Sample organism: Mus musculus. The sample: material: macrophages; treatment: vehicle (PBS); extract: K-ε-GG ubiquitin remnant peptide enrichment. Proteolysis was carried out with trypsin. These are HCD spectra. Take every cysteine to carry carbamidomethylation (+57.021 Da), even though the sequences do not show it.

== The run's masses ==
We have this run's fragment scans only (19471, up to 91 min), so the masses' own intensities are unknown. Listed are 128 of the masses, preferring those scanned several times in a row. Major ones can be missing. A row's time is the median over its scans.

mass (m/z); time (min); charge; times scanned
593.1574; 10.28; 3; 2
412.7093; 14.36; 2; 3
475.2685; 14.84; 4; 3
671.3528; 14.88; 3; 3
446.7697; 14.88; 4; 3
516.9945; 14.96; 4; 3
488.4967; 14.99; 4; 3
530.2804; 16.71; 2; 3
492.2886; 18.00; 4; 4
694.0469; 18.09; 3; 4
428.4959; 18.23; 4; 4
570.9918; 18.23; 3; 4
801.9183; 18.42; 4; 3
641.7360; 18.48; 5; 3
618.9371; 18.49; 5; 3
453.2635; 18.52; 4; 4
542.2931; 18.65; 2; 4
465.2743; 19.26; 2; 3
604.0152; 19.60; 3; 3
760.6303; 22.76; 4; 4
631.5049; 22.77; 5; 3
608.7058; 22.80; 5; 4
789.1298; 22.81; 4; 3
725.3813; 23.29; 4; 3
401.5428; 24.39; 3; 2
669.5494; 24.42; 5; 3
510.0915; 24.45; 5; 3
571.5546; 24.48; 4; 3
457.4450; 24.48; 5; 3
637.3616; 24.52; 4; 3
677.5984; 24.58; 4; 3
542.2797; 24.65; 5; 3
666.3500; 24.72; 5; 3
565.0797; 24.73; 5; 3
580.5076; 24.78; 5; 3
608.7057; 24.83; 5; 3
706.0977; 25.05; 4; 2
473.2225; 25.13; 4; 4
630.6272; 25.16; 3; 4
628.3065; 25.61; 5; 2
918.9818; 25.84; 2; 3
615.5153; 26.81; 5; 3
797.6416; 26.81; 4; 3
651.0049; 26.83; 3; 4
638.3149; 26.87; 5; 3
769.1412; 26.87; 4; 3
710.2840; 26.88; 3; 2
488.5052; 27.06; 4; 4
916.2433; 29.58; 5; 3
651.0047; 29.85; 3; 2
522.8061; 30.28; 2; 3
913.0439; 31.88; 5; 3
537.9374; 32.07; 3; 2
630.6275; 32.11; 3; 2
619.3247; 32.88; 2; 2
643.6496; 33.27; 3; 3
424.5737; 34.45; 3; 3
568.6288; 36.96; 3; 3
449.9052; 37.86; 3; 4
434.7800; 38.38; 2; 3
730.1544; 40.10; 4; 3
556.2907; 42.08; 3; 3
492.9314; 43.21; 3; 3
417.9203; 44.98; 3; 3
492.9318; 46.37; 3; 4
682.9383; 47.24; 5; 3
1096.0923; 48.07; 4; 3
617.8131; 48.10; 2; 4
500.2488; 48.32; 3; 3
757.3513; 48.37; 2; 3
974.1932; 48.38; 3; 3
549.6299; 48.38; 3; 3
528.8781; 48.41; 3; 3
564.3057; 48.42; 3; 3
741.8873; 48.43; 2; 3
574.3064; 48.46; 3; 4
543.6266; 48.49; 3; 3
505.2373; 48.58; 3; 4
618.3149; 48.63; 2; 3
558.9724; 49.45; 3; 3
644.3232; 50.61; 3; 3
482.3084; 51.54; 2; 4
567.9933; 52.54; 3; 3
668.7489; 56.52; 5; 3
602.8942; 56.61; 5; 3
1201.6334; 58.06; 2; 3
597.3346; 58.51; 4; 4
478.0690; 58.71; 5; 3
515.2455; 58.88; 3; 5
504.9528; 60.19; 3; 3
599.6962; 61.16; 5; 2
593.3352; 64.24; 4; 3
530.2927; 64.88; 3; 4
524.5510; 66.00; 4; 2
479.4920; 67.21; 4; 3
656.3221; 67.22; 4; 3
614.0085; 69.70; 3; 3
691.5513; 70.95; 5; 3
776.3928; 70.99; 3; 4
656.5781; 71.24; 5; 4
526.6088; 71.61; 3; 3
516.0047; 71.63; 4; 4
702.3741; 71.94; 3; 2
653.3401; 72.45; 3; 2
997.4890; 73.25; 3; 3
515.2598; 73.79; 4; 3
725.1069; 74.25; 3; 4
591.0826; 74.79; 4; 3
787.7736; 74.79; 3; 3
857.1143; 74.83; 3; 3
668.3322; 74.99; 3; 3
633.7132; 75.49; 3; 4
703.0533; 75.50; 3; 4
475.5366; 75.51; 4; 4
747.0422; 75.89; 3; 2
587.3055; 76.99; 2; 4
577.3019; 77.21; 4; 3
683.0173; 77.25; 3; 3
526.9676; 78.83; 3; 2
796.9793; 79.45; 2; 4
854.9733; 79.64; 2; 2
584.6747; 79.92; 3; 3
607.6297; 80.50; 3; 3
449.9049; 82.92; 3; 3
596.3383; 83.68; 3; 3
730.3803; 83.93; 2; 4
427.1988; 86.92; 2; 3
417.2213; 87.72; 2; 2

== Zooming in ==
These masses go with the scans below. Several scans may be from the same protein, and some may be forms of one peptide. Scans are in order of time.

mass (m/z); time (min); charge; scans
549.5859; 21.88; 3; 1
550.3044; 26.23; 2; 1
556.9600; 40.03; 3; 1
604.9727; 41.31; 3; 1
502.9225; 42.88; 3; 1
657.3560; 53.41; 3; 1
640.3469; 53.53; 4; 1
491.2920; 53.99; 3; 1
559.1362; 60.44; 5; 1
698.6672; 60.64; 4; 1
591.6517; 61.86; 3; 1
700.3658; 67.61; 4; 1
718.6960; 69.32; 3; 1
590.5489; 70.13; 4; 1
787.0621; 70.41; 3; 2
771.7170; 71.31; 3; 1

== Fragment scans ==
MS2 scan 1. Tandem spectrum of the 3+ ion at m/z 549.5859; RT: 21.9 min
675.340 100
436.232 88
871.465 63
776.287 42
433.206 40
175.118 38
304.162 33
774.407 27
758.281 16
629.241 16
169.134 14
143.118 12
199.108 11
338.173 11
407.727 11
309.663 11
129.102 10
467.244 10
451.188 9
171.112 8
Explained peaks:
y1: 175.118
y2: 304.162
y3: 433.206
y4: 675.340
y4²⁺: 338.173
y5: 774.407
y6: 871.465
y6²⁺: 436.232
b2: 199.108
b7: 776.287
b6-H2O: 629.241
b7-H2O: 758.281
a2: 171.112
Plausible peptides:
* TPNCSSEPVK[GG]EER (0.99)

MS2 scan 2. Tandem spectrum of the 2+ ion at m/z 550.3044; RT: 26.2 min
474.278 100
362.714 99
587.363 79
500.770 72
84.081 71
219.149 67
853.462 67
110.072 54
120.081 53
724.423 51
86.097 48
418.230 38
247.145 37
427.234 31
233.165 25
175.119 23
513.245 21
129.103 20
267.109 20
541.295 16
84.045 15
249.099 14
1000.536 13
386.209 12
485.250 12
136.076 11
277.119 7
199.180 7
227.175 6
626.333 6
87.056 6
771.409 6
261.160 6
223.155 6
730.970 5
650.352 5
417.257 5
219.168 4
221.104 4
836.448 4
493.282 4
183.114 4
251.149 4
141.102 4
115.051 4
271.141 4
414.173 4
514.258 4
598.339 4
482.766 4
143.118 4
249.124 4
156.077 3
Explained peaks:
y1: 175.119
y2: 417.257
y3: 474.278
y4: 587.363
y5: 724.423
y5²⁺: 362.714
y6: 853.462
y6²⁺: 427.234
y7: 1000.536
y7²⁺: 500.770
b2: 247.145
b4: 513.245
b5: 626.333
y6-H2O²⁺: 418.230
a2: 219.149
a4: 485.250
a5: 598.339
parent-H2O²⁺: 541.295
int(HI-CO): 223.155
int(EH-H2O): 249.099
int(FE-CO): 249.124
int(HI): 251.149
int(EH): 267.109
int(FE): 277.119
imm(E-H2O): 84.045
imm(L/I): 86.097
imm(H): 110.072
imm(F): 120.081
Plausible peptides:
* VFEHIGK[GG]R (0.99)

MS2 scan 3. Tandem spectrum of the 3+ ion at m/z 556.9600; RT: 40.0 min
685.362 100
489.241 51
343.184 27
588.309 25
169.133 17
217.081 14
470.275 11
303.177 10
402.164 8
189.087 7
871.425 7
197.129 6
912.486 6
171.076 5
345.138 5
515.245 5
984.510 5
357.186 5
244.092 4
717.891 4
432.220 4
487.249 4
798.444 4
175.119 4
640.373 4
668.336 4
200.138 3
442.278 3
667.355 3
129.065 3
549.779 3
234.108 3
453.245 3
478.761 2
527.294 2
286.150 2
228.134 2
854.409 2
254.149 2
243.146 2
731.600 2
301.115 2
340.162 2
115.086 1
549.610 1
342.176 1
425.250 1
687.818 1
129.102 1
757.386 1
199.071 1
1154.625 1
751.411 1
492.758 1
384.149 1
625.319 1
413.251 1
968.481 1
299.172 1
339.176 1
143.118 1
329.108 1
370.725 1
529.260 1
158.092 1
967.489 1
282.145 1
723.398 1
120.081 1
Explained peaks:
y1: 175.119
y3: 303.177
y4: 432.220
y5: 489.241
y6: 588.309
y7: 685.362
y7²⁺: 343.184
y8: 798.444
y9: 912.486
y10: 1154.625
b2: 217.081
b3: 345.138
b4: 402.164
b5: 515.245
b6: 757.386
b7: 871.425
b8: 984.510
b8²⁺: 492.758
y1-NH3: 158.092
y3-NH3: 286.150
y7-H2O: 667.355
y7-NH3: 668.336
y13-H2O²⁺: 717.891
b2-H2O: 199.071
b4-H2O: 384.149
b8-NH3: 967.489
a2: 189.087
a5: 487.249
int(AG): 129.065
int(PV-CO): 169.133
int(PV): 197.129
int(NL-CO): 200.138
int(NL): 228.134
int(DQ): 244.092
int(PVG): 254.149
int(QGI): 299.172
int(DQG): 301.115
int(K[GG]N): 357.186
int(GIK[GG]): 413.251
int(IK[GG]N): 470.275
int(GIK[GG]N): 527.294
Plausible peptides:
* TDQGIK[GG]NLPVGEAGR (0.99)

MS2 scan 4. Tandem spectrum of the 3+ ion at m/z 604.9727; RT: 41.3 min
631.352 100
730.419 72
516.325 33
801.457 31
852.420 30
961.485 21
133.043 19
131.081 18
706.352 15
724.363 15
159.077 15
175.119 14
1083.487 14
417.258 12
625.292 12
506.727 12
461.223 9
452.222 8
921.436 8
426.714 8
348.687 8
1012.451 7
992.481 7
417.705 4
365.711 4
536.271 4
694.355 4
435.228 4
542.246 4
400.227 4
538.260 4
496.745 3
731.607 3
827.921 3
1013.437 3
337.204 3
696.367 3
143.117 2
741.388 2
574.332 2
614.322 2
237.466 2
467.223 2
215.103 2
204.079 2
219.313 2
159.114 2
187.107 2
Explained peaks:
y1: 175.119
y2: 417.258
y3: 516.325
y4: 631.352
y5: 730.419
y5²⁺: 365.711
y6: 801.457
y7: 961.485
y13²⁺: 827.921
b2: 159.077
b5: 538.260
b6: 625.292
b7: 724.363
b8: 852.420
b8²⁺: 426.714
b9: 1012.451
b9²⁺: 506.727
b10: 1083.487
b10²⁺: 542.246
y2-NH3: 400.227
y4-NH3: 614.322
y8-H2O²⁺: 536.271
b7-H2O: 706.352
b8-H2O²⁺: 417.705
a2: 131.081
a7: 696.367
int(SV-CO): 159.114
int(SV): 187.107
int(VD): 215.103
int(HSVQ): 452.222
int(LEHS): 467.223
imm(C(cam)): 133.043
Plausible peptides:
* SALEHSVQCAVDVK[GG]R (0.99)

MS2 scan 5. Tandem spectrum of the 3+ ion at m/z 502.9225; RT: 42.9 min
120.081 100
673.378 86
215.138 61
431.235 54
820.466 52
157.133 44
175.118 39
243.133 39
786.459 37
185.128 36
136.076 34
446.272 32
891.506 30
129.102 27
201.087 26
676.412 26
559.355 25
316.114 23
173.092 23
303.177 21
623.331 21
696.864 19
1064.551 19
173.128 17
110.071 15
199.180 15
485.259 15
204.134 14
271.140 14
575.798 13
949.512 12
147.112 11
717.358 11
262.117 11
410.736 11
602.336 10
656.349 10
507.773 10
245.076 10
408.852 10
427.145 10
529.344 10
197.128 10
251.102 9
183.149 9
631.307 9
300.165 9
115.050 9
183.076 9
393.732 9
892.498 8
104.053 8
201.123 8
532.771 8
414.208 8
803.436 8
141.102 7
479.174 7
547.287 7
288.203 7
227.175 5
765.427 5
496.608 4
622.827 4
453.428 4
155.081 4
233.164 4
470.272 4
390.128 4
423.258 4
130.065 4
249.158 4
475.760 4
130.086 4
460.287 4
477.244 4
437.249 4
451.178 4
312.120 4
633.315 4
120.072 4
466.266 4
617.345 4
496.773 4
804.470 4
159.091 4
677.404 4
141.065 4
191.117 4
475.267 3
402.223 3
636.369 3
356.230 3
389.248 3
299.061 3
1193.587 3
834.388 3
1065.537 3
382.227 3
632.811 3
Explained peaks:
y1: 175.118
y2: 303.177
y3: 431.235
y4: 673.378
y5: 786.459
y5²⁺: 393.732
y6: 949.512
y6²⁺: 475.267
y7: 1064.551
y7²⁺: 532.771
y8: 1193.587
y9²⁺: 632.811
b2: 243.133
b7: 834.388
y3-NH3: 414.208
y4-NH3: 656.349
a2: 215.138
int(AED): 316.114
int(AEDY): 479.174
imm(Y): 136.076
y9²⁺ M+1: 633.315
Plausible peptides:
* LEAEDYLK[GG]QQR (0.99)

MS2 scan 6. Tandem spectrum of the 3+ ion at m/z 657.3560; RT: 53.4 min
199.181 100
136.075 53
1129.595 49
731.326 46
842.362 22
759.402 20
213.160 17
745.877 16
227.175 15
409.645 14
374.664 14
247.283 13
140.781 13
Explained peaks:
y5: 759.402
y8: 1129.595
b2: 227.175
a2: 199.181
Plausible peptides:
* IIEGTEVVQEIQNK[GG]QK (0.50)
* IIEGTEVVQEIQNKQK[GG] (0.05)
* something else (0.45)

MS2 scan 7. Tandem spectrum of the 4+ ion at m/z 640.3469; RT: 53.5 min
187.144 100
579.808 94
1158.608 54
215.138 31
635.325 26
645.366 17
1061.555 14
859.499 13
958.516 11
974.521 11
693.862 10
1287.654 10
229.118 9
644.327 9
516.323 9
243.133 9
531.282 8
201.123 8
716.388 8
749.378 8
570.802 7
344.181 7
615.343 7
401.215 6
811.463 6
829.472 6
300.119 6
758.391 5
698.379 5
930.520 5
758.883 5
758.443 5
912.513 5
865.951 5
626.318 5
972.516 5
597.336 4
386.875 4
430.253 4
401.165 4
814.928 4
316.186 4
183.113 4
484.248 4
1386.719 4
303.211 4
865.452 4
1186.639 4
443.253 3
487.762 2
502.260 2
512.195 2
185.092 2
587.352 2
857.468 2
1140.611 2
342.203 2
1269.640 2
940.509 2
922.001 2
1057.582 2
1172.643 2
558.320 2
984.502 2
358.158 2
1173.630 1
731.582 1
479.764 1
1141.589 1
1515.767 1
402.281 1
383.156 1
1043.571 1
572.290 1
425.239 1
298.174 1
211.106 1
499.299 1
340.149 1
Explained peaks: no ion series assigned
Plausible peptides: unknown

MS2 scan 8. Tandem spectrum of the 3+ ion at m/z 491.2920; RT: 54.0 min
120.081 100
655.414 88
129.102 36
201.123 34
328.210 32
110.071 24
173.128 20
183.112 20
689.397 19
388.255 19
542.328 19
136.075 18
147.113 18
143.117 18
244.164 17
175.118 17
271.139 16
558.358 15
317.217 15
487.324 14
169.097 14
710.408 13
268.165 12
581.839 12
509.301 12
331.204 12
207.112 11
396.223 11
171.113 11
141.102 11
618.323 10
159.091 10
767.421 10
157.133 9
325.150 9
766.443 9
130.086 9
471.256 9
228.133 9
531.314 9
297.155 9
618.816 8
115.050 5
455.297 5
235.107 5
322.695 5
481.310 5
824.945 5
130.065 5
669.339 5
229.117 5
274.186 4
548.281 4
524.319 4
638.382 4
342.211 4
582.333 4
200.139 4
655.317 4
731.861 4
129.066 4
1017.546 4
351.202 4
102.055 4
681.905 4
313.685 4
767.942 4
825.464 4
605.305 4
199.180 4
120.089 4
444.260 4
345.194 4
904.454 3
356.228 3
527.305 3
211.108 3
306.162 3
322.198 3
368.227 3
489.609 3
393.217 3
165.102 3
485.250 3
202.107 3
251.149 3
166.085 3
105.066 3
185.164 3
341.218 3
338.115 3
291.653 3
Explained peaks:
y1: 147.113
y3: 317.217
y4: 388.255
y5: 487.324
y5²⁺: 244.164
y6: 558.358
y7: 655.414
y7²⁺: 328.210
b2: 342.211
b3: 455.297
b4: 542.328
b5: 689.397
y1-H2O: 129.102
y1-NH3: 130.086
y7-NH3: 638.382
y8-NH3: 766.443
b4-H2O: 524.319
int(AG): 129.066
int(PA-CO): 141.102
int(AV-CO): 143.117
int(PA): 169.097
int(AV): 171.113
int(IS-CO): 173.128
int(IS-H2O): 183.112
int(IS): 201.123
int(SF-CO): 207.112
int(VAG): 228.133
int(SF): 235.107
int(PAV): 268.165
int(QPA): 297.155
int(VAGI): 341.218
int(K[GG]I): 356.228
int(QPAV): 396.223
imm(F): 120.081
Plausible peptides:
* VK[GG]ISFQPAVAGIK (0.99)

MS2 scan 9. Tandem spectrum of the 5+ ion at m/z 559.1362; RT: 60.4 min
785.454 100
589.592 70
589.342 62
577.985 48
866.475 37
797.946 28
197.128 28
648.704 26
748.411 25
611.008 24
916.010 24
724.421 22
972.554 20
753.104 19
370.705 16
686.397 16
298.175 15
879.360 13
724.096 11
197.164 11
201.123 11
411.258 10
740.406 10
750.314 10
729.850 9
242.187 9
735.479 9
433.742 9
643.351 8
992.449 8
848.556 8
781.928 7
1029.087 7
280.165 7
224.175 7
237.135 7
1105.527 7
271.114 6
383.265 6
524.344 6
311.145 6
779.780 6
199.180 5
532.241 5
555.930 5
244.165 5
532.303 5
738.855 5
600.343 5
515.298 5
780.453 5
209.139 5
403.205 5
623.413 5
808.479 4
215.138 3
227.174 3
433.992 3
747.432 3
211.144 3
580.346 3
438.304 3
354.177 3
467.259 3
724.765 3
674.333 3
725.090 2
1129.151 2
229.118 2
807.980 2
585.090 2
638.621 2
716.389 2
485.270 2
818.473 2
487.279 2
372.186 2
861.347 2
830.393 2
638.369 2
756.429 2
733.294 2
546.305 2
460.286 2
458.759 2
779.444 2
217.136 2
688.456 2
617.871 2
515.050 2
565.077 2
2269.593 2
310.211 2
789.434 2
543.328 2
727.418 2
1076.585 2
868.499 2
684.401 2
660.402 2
Explained peaks:
y5: 546.305
y6: 643.351
y7: 740.406
y7²⁺: 370.705
y8: 868.499
y11²⁺: 617.871
y13²⁺: 748.411
y14²⁺: 797.946
y14³⁺: 532.303
y15²⁺: 866.475
y15³⁺: 577.985
y16²⁺: 916.010
y16³⁺: 611.008
y17²⁺: 972.554
y17³⁺: 648.704
y18²⁺: 1029.087
y18³⁺: 686.397
y19³⁺: 724.096
y20²⁺: 1129.151
y20³⁺: 753.104
y21³⁺: 785.454
y22³⁺: 818.473
b2: 242.187
b4: 438.304
b7: 735.479
b8: 848.556
y14-NH3²⁺: 789.434
b2-H2O: 224.175
b4-NH3²⁺: 211.144
int(PV): 197.128
int(LL-CO): 199.180
int(SL): 201.123
int(VH-CO): 209.139
int(LL): 227.174
int(VH): 237.135
int(PSL-H2O): 280.165
int(PSL): 298.175
int(LPV): 310.211
int(GQVS): 372.186
int(PSLL): 411.258
int(PSLLL): 524.344
int(PSLLLV): 623.413
Plausible peptides:
* KLPVPSLLLVHVCTRPLKPPGQVSR (0.99)

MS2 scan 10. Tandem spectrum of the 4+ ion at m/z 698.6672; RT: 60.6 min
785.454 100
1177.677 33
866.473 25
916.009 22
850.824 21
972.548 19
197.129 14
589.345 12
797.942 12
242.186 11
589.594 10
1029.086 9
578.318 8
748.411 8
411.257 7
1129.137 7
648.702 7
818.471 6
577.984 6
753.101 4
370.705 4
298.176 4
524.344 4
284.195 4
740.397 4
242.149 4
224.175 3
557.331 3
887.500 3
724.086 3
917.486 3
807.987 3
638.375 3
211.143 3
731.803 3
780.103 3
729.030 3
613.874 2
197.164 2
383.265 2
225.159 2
Same neutral mass as scan 9, in a different charge state and at about the same time. Recurring here: scan 9's y17²⁺, y17³⁺, y18²⁺, y19³⁺, y20²⁺, y20³⁺, y21³⁺ and y22³⁺.
Explained peaks:
y7: 740.397
y7²⁺: 370.705
y13²⁺: 748.411
y14²⁺: 797.942
y15²⁺: 866.473
y15³⁺: 577.984
y16²⁺: 916.009
y17²⁺: 972.548
y17³⁺: 648.702
y18²⁺: 1029.086
y19³⁺: 724.086
y20²⁺: 1129.137
y20³⁺: 753.101
y21²⁺: 1177.677
y21³⁺: 785.454
y22³⁺: 818.471
y23³⁺: 850.824
y23⁴⁺: 638.375
b2: 242.186
b2-H2O: 224.175
b2-NH3: 225.159
b4-NH3²⁺: 211.143
int(PV): 197.129
int(PSL): 298.176
int(PSLL): 411.257
int(PSLLL): 524.344
y15³⁺ M+1: 578.318
Plausible peptides:
* KLPVPSLLLVHVCTRPLKPPGQVSR (0.99)

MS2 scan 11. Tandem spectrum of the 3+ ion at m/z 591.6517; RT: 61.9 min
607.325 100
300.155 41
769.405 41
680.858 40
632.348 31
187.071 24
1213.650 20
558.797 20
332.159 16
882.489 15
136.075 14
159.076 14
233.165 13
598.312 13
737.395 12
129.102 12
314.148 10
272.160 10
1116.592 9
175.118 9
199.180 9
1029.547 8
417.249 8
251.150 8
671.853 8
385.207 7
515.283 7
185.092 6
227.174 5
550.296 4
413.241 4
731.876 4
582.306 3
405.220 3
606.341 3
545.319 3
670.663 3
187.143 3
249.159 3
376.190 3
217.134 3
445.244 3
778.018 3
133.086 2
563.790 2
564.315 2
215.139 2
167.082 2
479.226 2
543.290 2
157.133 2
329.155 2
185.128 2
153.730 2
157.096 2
Explained peaks:
y1: 175.118
y3: 545.319
y4: 632.348
y5: 769.405
y5²⁺: 385.207
y6: 882.489
y7: 1029.547
y7²⁺: 515.283
y8: 1116.592
y8²⁺: 558.797
y9: 1213.650
y9²⁺: 607.325
y10²⁺: 680.858
y11²⁺: 737.395
b2: 187.071
b3: 300.155
b4: 413.241
y9-H2O²⁺: 598.312
y10-H2O²⁺: 671.853
a2: 159.076
a3: 272.160
int(PS-CO): 157.096
int(AI-CO): 157.133
int(PS-H2O): 167.082
int(PS): 185.092
int(AI): 185.128
int(IL-CO): 199.180
int(IL): 227.174
int(IH): 251.150
int(FPS-H2O): 314.148
int(FPS): 332.159
int(LFPS): 445.244
int(FPSF): 479.226
int(PSFIH): 582.306
Plausible peptides:
* DAILFPSFIHSQK[GG]R (0.50)
* DALLFPSFIHSQK[GG]R (0.50)

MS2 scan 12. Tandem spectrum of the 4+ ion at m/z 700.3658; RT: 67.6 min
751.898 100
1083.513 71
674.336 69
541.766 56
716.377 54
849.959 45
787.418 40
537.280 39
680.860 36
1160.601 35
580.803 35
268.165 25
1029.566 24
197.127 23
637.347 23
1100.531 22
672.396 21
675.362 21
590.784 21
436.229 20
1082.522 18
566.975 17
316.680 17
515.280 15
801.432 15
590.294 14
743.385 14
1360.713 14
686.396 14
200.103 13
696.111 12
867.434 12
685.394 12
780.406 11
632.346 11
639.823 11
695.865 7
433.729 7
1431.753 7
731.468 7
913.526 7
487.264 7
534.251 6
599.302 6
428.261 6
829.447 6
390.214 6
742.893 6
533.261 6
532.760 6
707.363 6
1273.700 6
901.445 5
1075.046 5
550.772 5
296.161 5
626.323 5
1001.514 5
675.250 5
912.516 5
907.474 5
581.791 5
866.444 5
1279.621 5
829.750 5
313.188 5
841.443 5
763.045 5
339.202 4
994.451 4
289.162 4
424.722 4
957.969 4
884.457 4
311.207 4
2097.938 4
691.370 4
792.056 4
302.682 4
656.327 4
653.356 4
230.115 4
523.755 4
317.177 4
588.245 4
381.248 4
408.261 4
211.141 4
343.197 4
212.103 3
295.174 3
Explained peaks:
y2: 289.162
y3: 436.229
y4: 537.280
y5: 674.336
y6: 787.418
y7: 1029.566
y7²⁺: 515.280
y8: 1160.601
y8²⁺: 580.803
y9²⁺: 637.347
y10: 1360.713
y10²⁺: 680.860
y11: 1431.753
y11²⁺: 716.377
y12²⁺: 751.898
y13²⁺: 801.432
y14²⁺: 849.959
y14³⁺: 566.975
y15²⁺: 907.474
y17²⁺: 1001.514
y18²⁺: 1075.046
b2: 200.103
b3: 313.188
b8: 884.457
b10: 1100.531
b10²⁺: 550.772
b11²⁺: 599.302
y5-H2O: 656.327
y12-H2O²⁺: 742.893
y12-NH3²⁺: 743.385
y14-NH3²⁺: 841.443
b3-H2O: 295.174
b3-NH3: 296.161
b4-H2O: 408.261
b6-H2O: 632.346
b6-H2O²⁺: 316.680
b7-NH3: 780.406
b7-H2O²⁺: 390.214
b8-H2O: 866.444
b8-NH3: 867.434
b8-H2O²⁺: 433.729
b10-H2O: 1082.522
b10-NH3: 1083.513
b10-H2O²⁺: 541.766
b11-H2O²⁺: 590.294
b11-NH3²⁺: 590.784
b12-NH3: 1279.621
b12-H2O²⁺: 639.823
parent-H2O⁴⁺: 695.865
parent-NH3⁴⁺: 696.111
int(PV): 197.127
int(AAS-H2O): 212.103
int(AAS): 230.115
int(PVA): 268.165
int(PVAA): 339.202
int(AASI): 343.197
Plausible peptides:
* QAILSHFSTDPVAASIMK[GG]IHTFNR (0.99)

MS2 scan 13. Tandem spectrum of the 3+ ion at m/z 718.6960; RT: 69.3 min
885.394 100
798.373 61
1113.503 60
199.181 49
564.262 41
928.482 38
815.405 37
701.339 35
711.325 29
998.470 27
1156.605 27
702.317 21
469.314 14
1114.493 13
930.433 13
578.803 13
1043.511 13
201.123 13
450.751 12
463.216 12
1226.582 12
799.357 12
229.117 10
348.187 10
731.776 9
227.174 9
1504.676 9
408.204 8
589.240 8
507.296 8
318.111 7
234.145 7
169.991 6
Explained peaks:
y2: 234.145
y3: 348.187
y4: 463.216
y5: 564.262
y6: 711.325
y7: 798.373
y8: 885.394
y9: 998.470
y10: 1113.503
y11: 1226.582
b2: 227.174
b3: 469.314
b6: 815.405
b6²⁺: 408.204
b7: 928.482
b9: 1156.605
b9²⁺: 578.803
a2: 199.181
int(LS): 201.123
int(LD): 229.117
int(K[GG]GEC): 589.240
Plausible peptides:
* ILK[GG]GECLLDLSSFTDNSK (0.99)

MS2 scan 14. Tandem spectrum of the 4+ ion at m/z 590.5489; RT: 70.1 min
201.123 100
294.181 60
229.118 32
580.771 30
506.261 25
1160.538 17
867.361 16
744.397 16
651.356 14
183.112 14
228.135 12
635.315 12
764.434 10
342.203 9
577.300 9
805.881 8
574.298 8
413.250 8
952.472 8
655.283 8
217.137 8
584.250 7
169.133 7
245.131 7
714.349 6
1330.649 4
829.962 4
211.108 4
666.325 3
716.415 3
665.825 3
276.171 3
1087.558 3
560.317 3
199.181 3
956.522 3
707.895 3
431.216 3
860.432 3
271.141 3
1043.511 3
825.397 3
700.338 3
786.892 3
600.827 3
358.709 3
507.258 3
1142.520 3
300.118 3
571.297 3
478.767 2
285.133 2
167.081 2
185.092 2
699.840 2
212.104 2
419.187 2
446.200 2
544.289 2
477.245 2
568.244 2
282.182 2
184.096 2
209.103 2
Explained peaks:
y2: 294.181
y4: 506.261
y5: 577.300
y6: 714.349
y7²⁺: 431.216
y10: 1160.538
y10²⁺: 580.771
y12: 1330.649
y12²⁺: 665.825
y13²⁺: 786.892
y14²⁺: 860.432
y16²⁺: 952.472
y16³⁺: 635.315
b2: 229.118
b3: 342.203
y2-H2O: 276.171
y10-H2O: 1142.520
b2-H2O: 211.108
a2: 201.123
int(PS-H2O): 167.081
int(PS): 185.092
int(HA): 209.103
int(NP): 212.104
int(LN): 228.135
int(FH): 285.133
int(PSD): 300.118
int(K[GG]GL): 413.250
int(SFK[GG]): 477.245
int(FK[GG]GL): 560.317
int(PSFK[GG]): 574.298
int(PSDFH): 584.250
int(PSDFHA): 655.283
y12²⁺ M+1: 666.325
Plausible peptides:
* DLLNPSFK[GG]GLPSDFHAPDFK (0.99)

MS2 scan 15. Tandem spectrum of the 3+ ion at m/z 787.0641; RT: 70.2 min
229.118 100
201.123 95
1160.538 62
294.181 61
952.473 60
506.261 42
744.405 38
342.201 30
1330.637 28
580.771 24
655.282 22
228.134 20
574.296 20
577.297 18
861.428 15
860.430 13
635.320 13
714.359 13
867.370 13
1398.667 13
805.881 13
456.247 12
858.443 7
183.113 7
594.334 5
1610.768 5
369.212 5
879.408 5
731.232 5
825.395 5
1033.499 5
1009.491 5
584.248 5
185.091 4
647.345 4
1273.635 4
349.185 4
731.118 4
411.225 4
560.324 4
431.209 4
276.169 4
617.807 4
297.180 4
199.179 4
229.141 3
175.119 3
The same neutral mass as scan 14, at another charge and at about the same time. The peaks in common include that scan's y4, y5, y6, y10, y10²⁺, y12, y14²⁺ and y16²⁺.
Explained peaks:
y2: 294.181
y4: 506.261
y5: 577.297
y6: 714.359
y7: 861.428
y10: 1160.538
y10²⁺: 580.771
y11: 1273.635
y12: 1330.637
y14²⁺: 860.430
y16²⁺: 952.473
y17²⁺: 1009.491
b2: 229.118
b3: 342.201
b4: 456.247
b18²⁺: 1033.499
y2-H2O: 276.169
a2: 201.123
int(PS): 185.091
int(LN): 228.134
int(FK[GG]GL): 560.324
int(PSFK[GG]): 574.296
int(PSDFH): 584.248
int(PSDFHA): 655.282
int(PSFK[GG]GL): 744.405
Plausible peptides:
* DLLNPSFK[GG]GLPSDFHAPDFK (0.99)

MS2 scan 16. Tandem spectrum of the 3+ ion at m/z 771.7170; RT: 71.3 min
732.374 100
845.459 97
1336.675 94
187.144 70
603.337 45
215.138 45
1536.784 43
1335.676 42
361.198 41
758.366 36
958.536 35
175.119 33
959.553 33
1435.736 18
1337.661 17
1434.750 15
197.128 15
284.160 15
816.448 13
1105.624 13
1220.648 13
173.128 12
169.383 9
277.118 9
Explained peaks:
y1: 175.119
y2: 361.198
y3: 603.337
y4: 732.374
y5: 845.459
y6: 958.536
y7: 1105.624
y8: 1220.648
y9: 1335.676
y10: 1434.750
b2: 215.138
b2-H2O: 197.128
b3-H2O: 284.160
a2: 187.144
Plausible peptides:
* LTSSSSSQTVDDFLLEK[GG]WR (0.99)

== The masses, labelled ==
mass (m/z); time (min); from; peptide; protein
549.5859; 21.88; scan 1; TPNCSSEPVK[GG]EER; Rbl1
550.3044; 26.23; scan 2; VFEHIGK[GG]R; Cat
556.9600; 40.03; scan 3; TDQGIK[GG]NLPVGEAGR; Cat
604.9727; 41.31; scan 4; SALEHSVQCAVDVK[GG]R; Cat
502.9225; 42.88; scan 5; LEAEDYLK[GG]QQR; Pik3r4
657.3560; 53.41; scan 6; IIEGTEVVQEIQNK[GG]QK (uncertain); Pik3r4, if the peptide is right
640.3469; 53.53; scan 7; unknown; -
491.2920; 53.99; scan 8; VK[GG]ISFQPAVAGIK; Itm2c
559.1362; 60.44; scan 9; KLPVPSLLLVHVCTRPLKPPGQVSR; Idua
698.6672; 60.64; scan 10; KLPVPSLLLVHVCTRPLKPPGQVSR; Idua
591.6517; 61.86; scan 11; DAILFPSFIHSQK[GG]R (I or L uncertain); Cat
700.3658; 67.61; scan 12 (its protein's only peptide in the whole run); QAILSHFSTDPVAASIMK[GG]IHTFNR; Ubxn6 (rests on one peptide)
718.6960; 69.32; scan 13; ILK[GG]GECLLDLSSFTDNSK; Rbl1
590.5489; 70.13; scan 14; DLLNPSFK[GG]GLPSDFHAPDFK; Rbl1
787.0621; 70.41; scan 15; DLLNPSFK[GG]GLPSDFHAPDFK; Rbl1
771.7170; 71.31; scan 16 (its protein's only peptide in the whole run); LTSSSSSQTVDDFLLEK[GG]WR; Cep164 (rests on one peptide)

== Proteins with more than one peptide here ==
- Scans 1, 13, 14 and 15: 3 peptides of Retinoblastoma-like protein 1 (Rbl1, Q64701). These scans cover residues 221-240, 283-300 and 910-922 of its 1063 residues.
- Scans 2, 3, 4 and 11: 4 peptides of Catalase (Cat, P24270). These scans cover residues 99-106, 157-170, 238-252 and 417-431 of its 527 residues.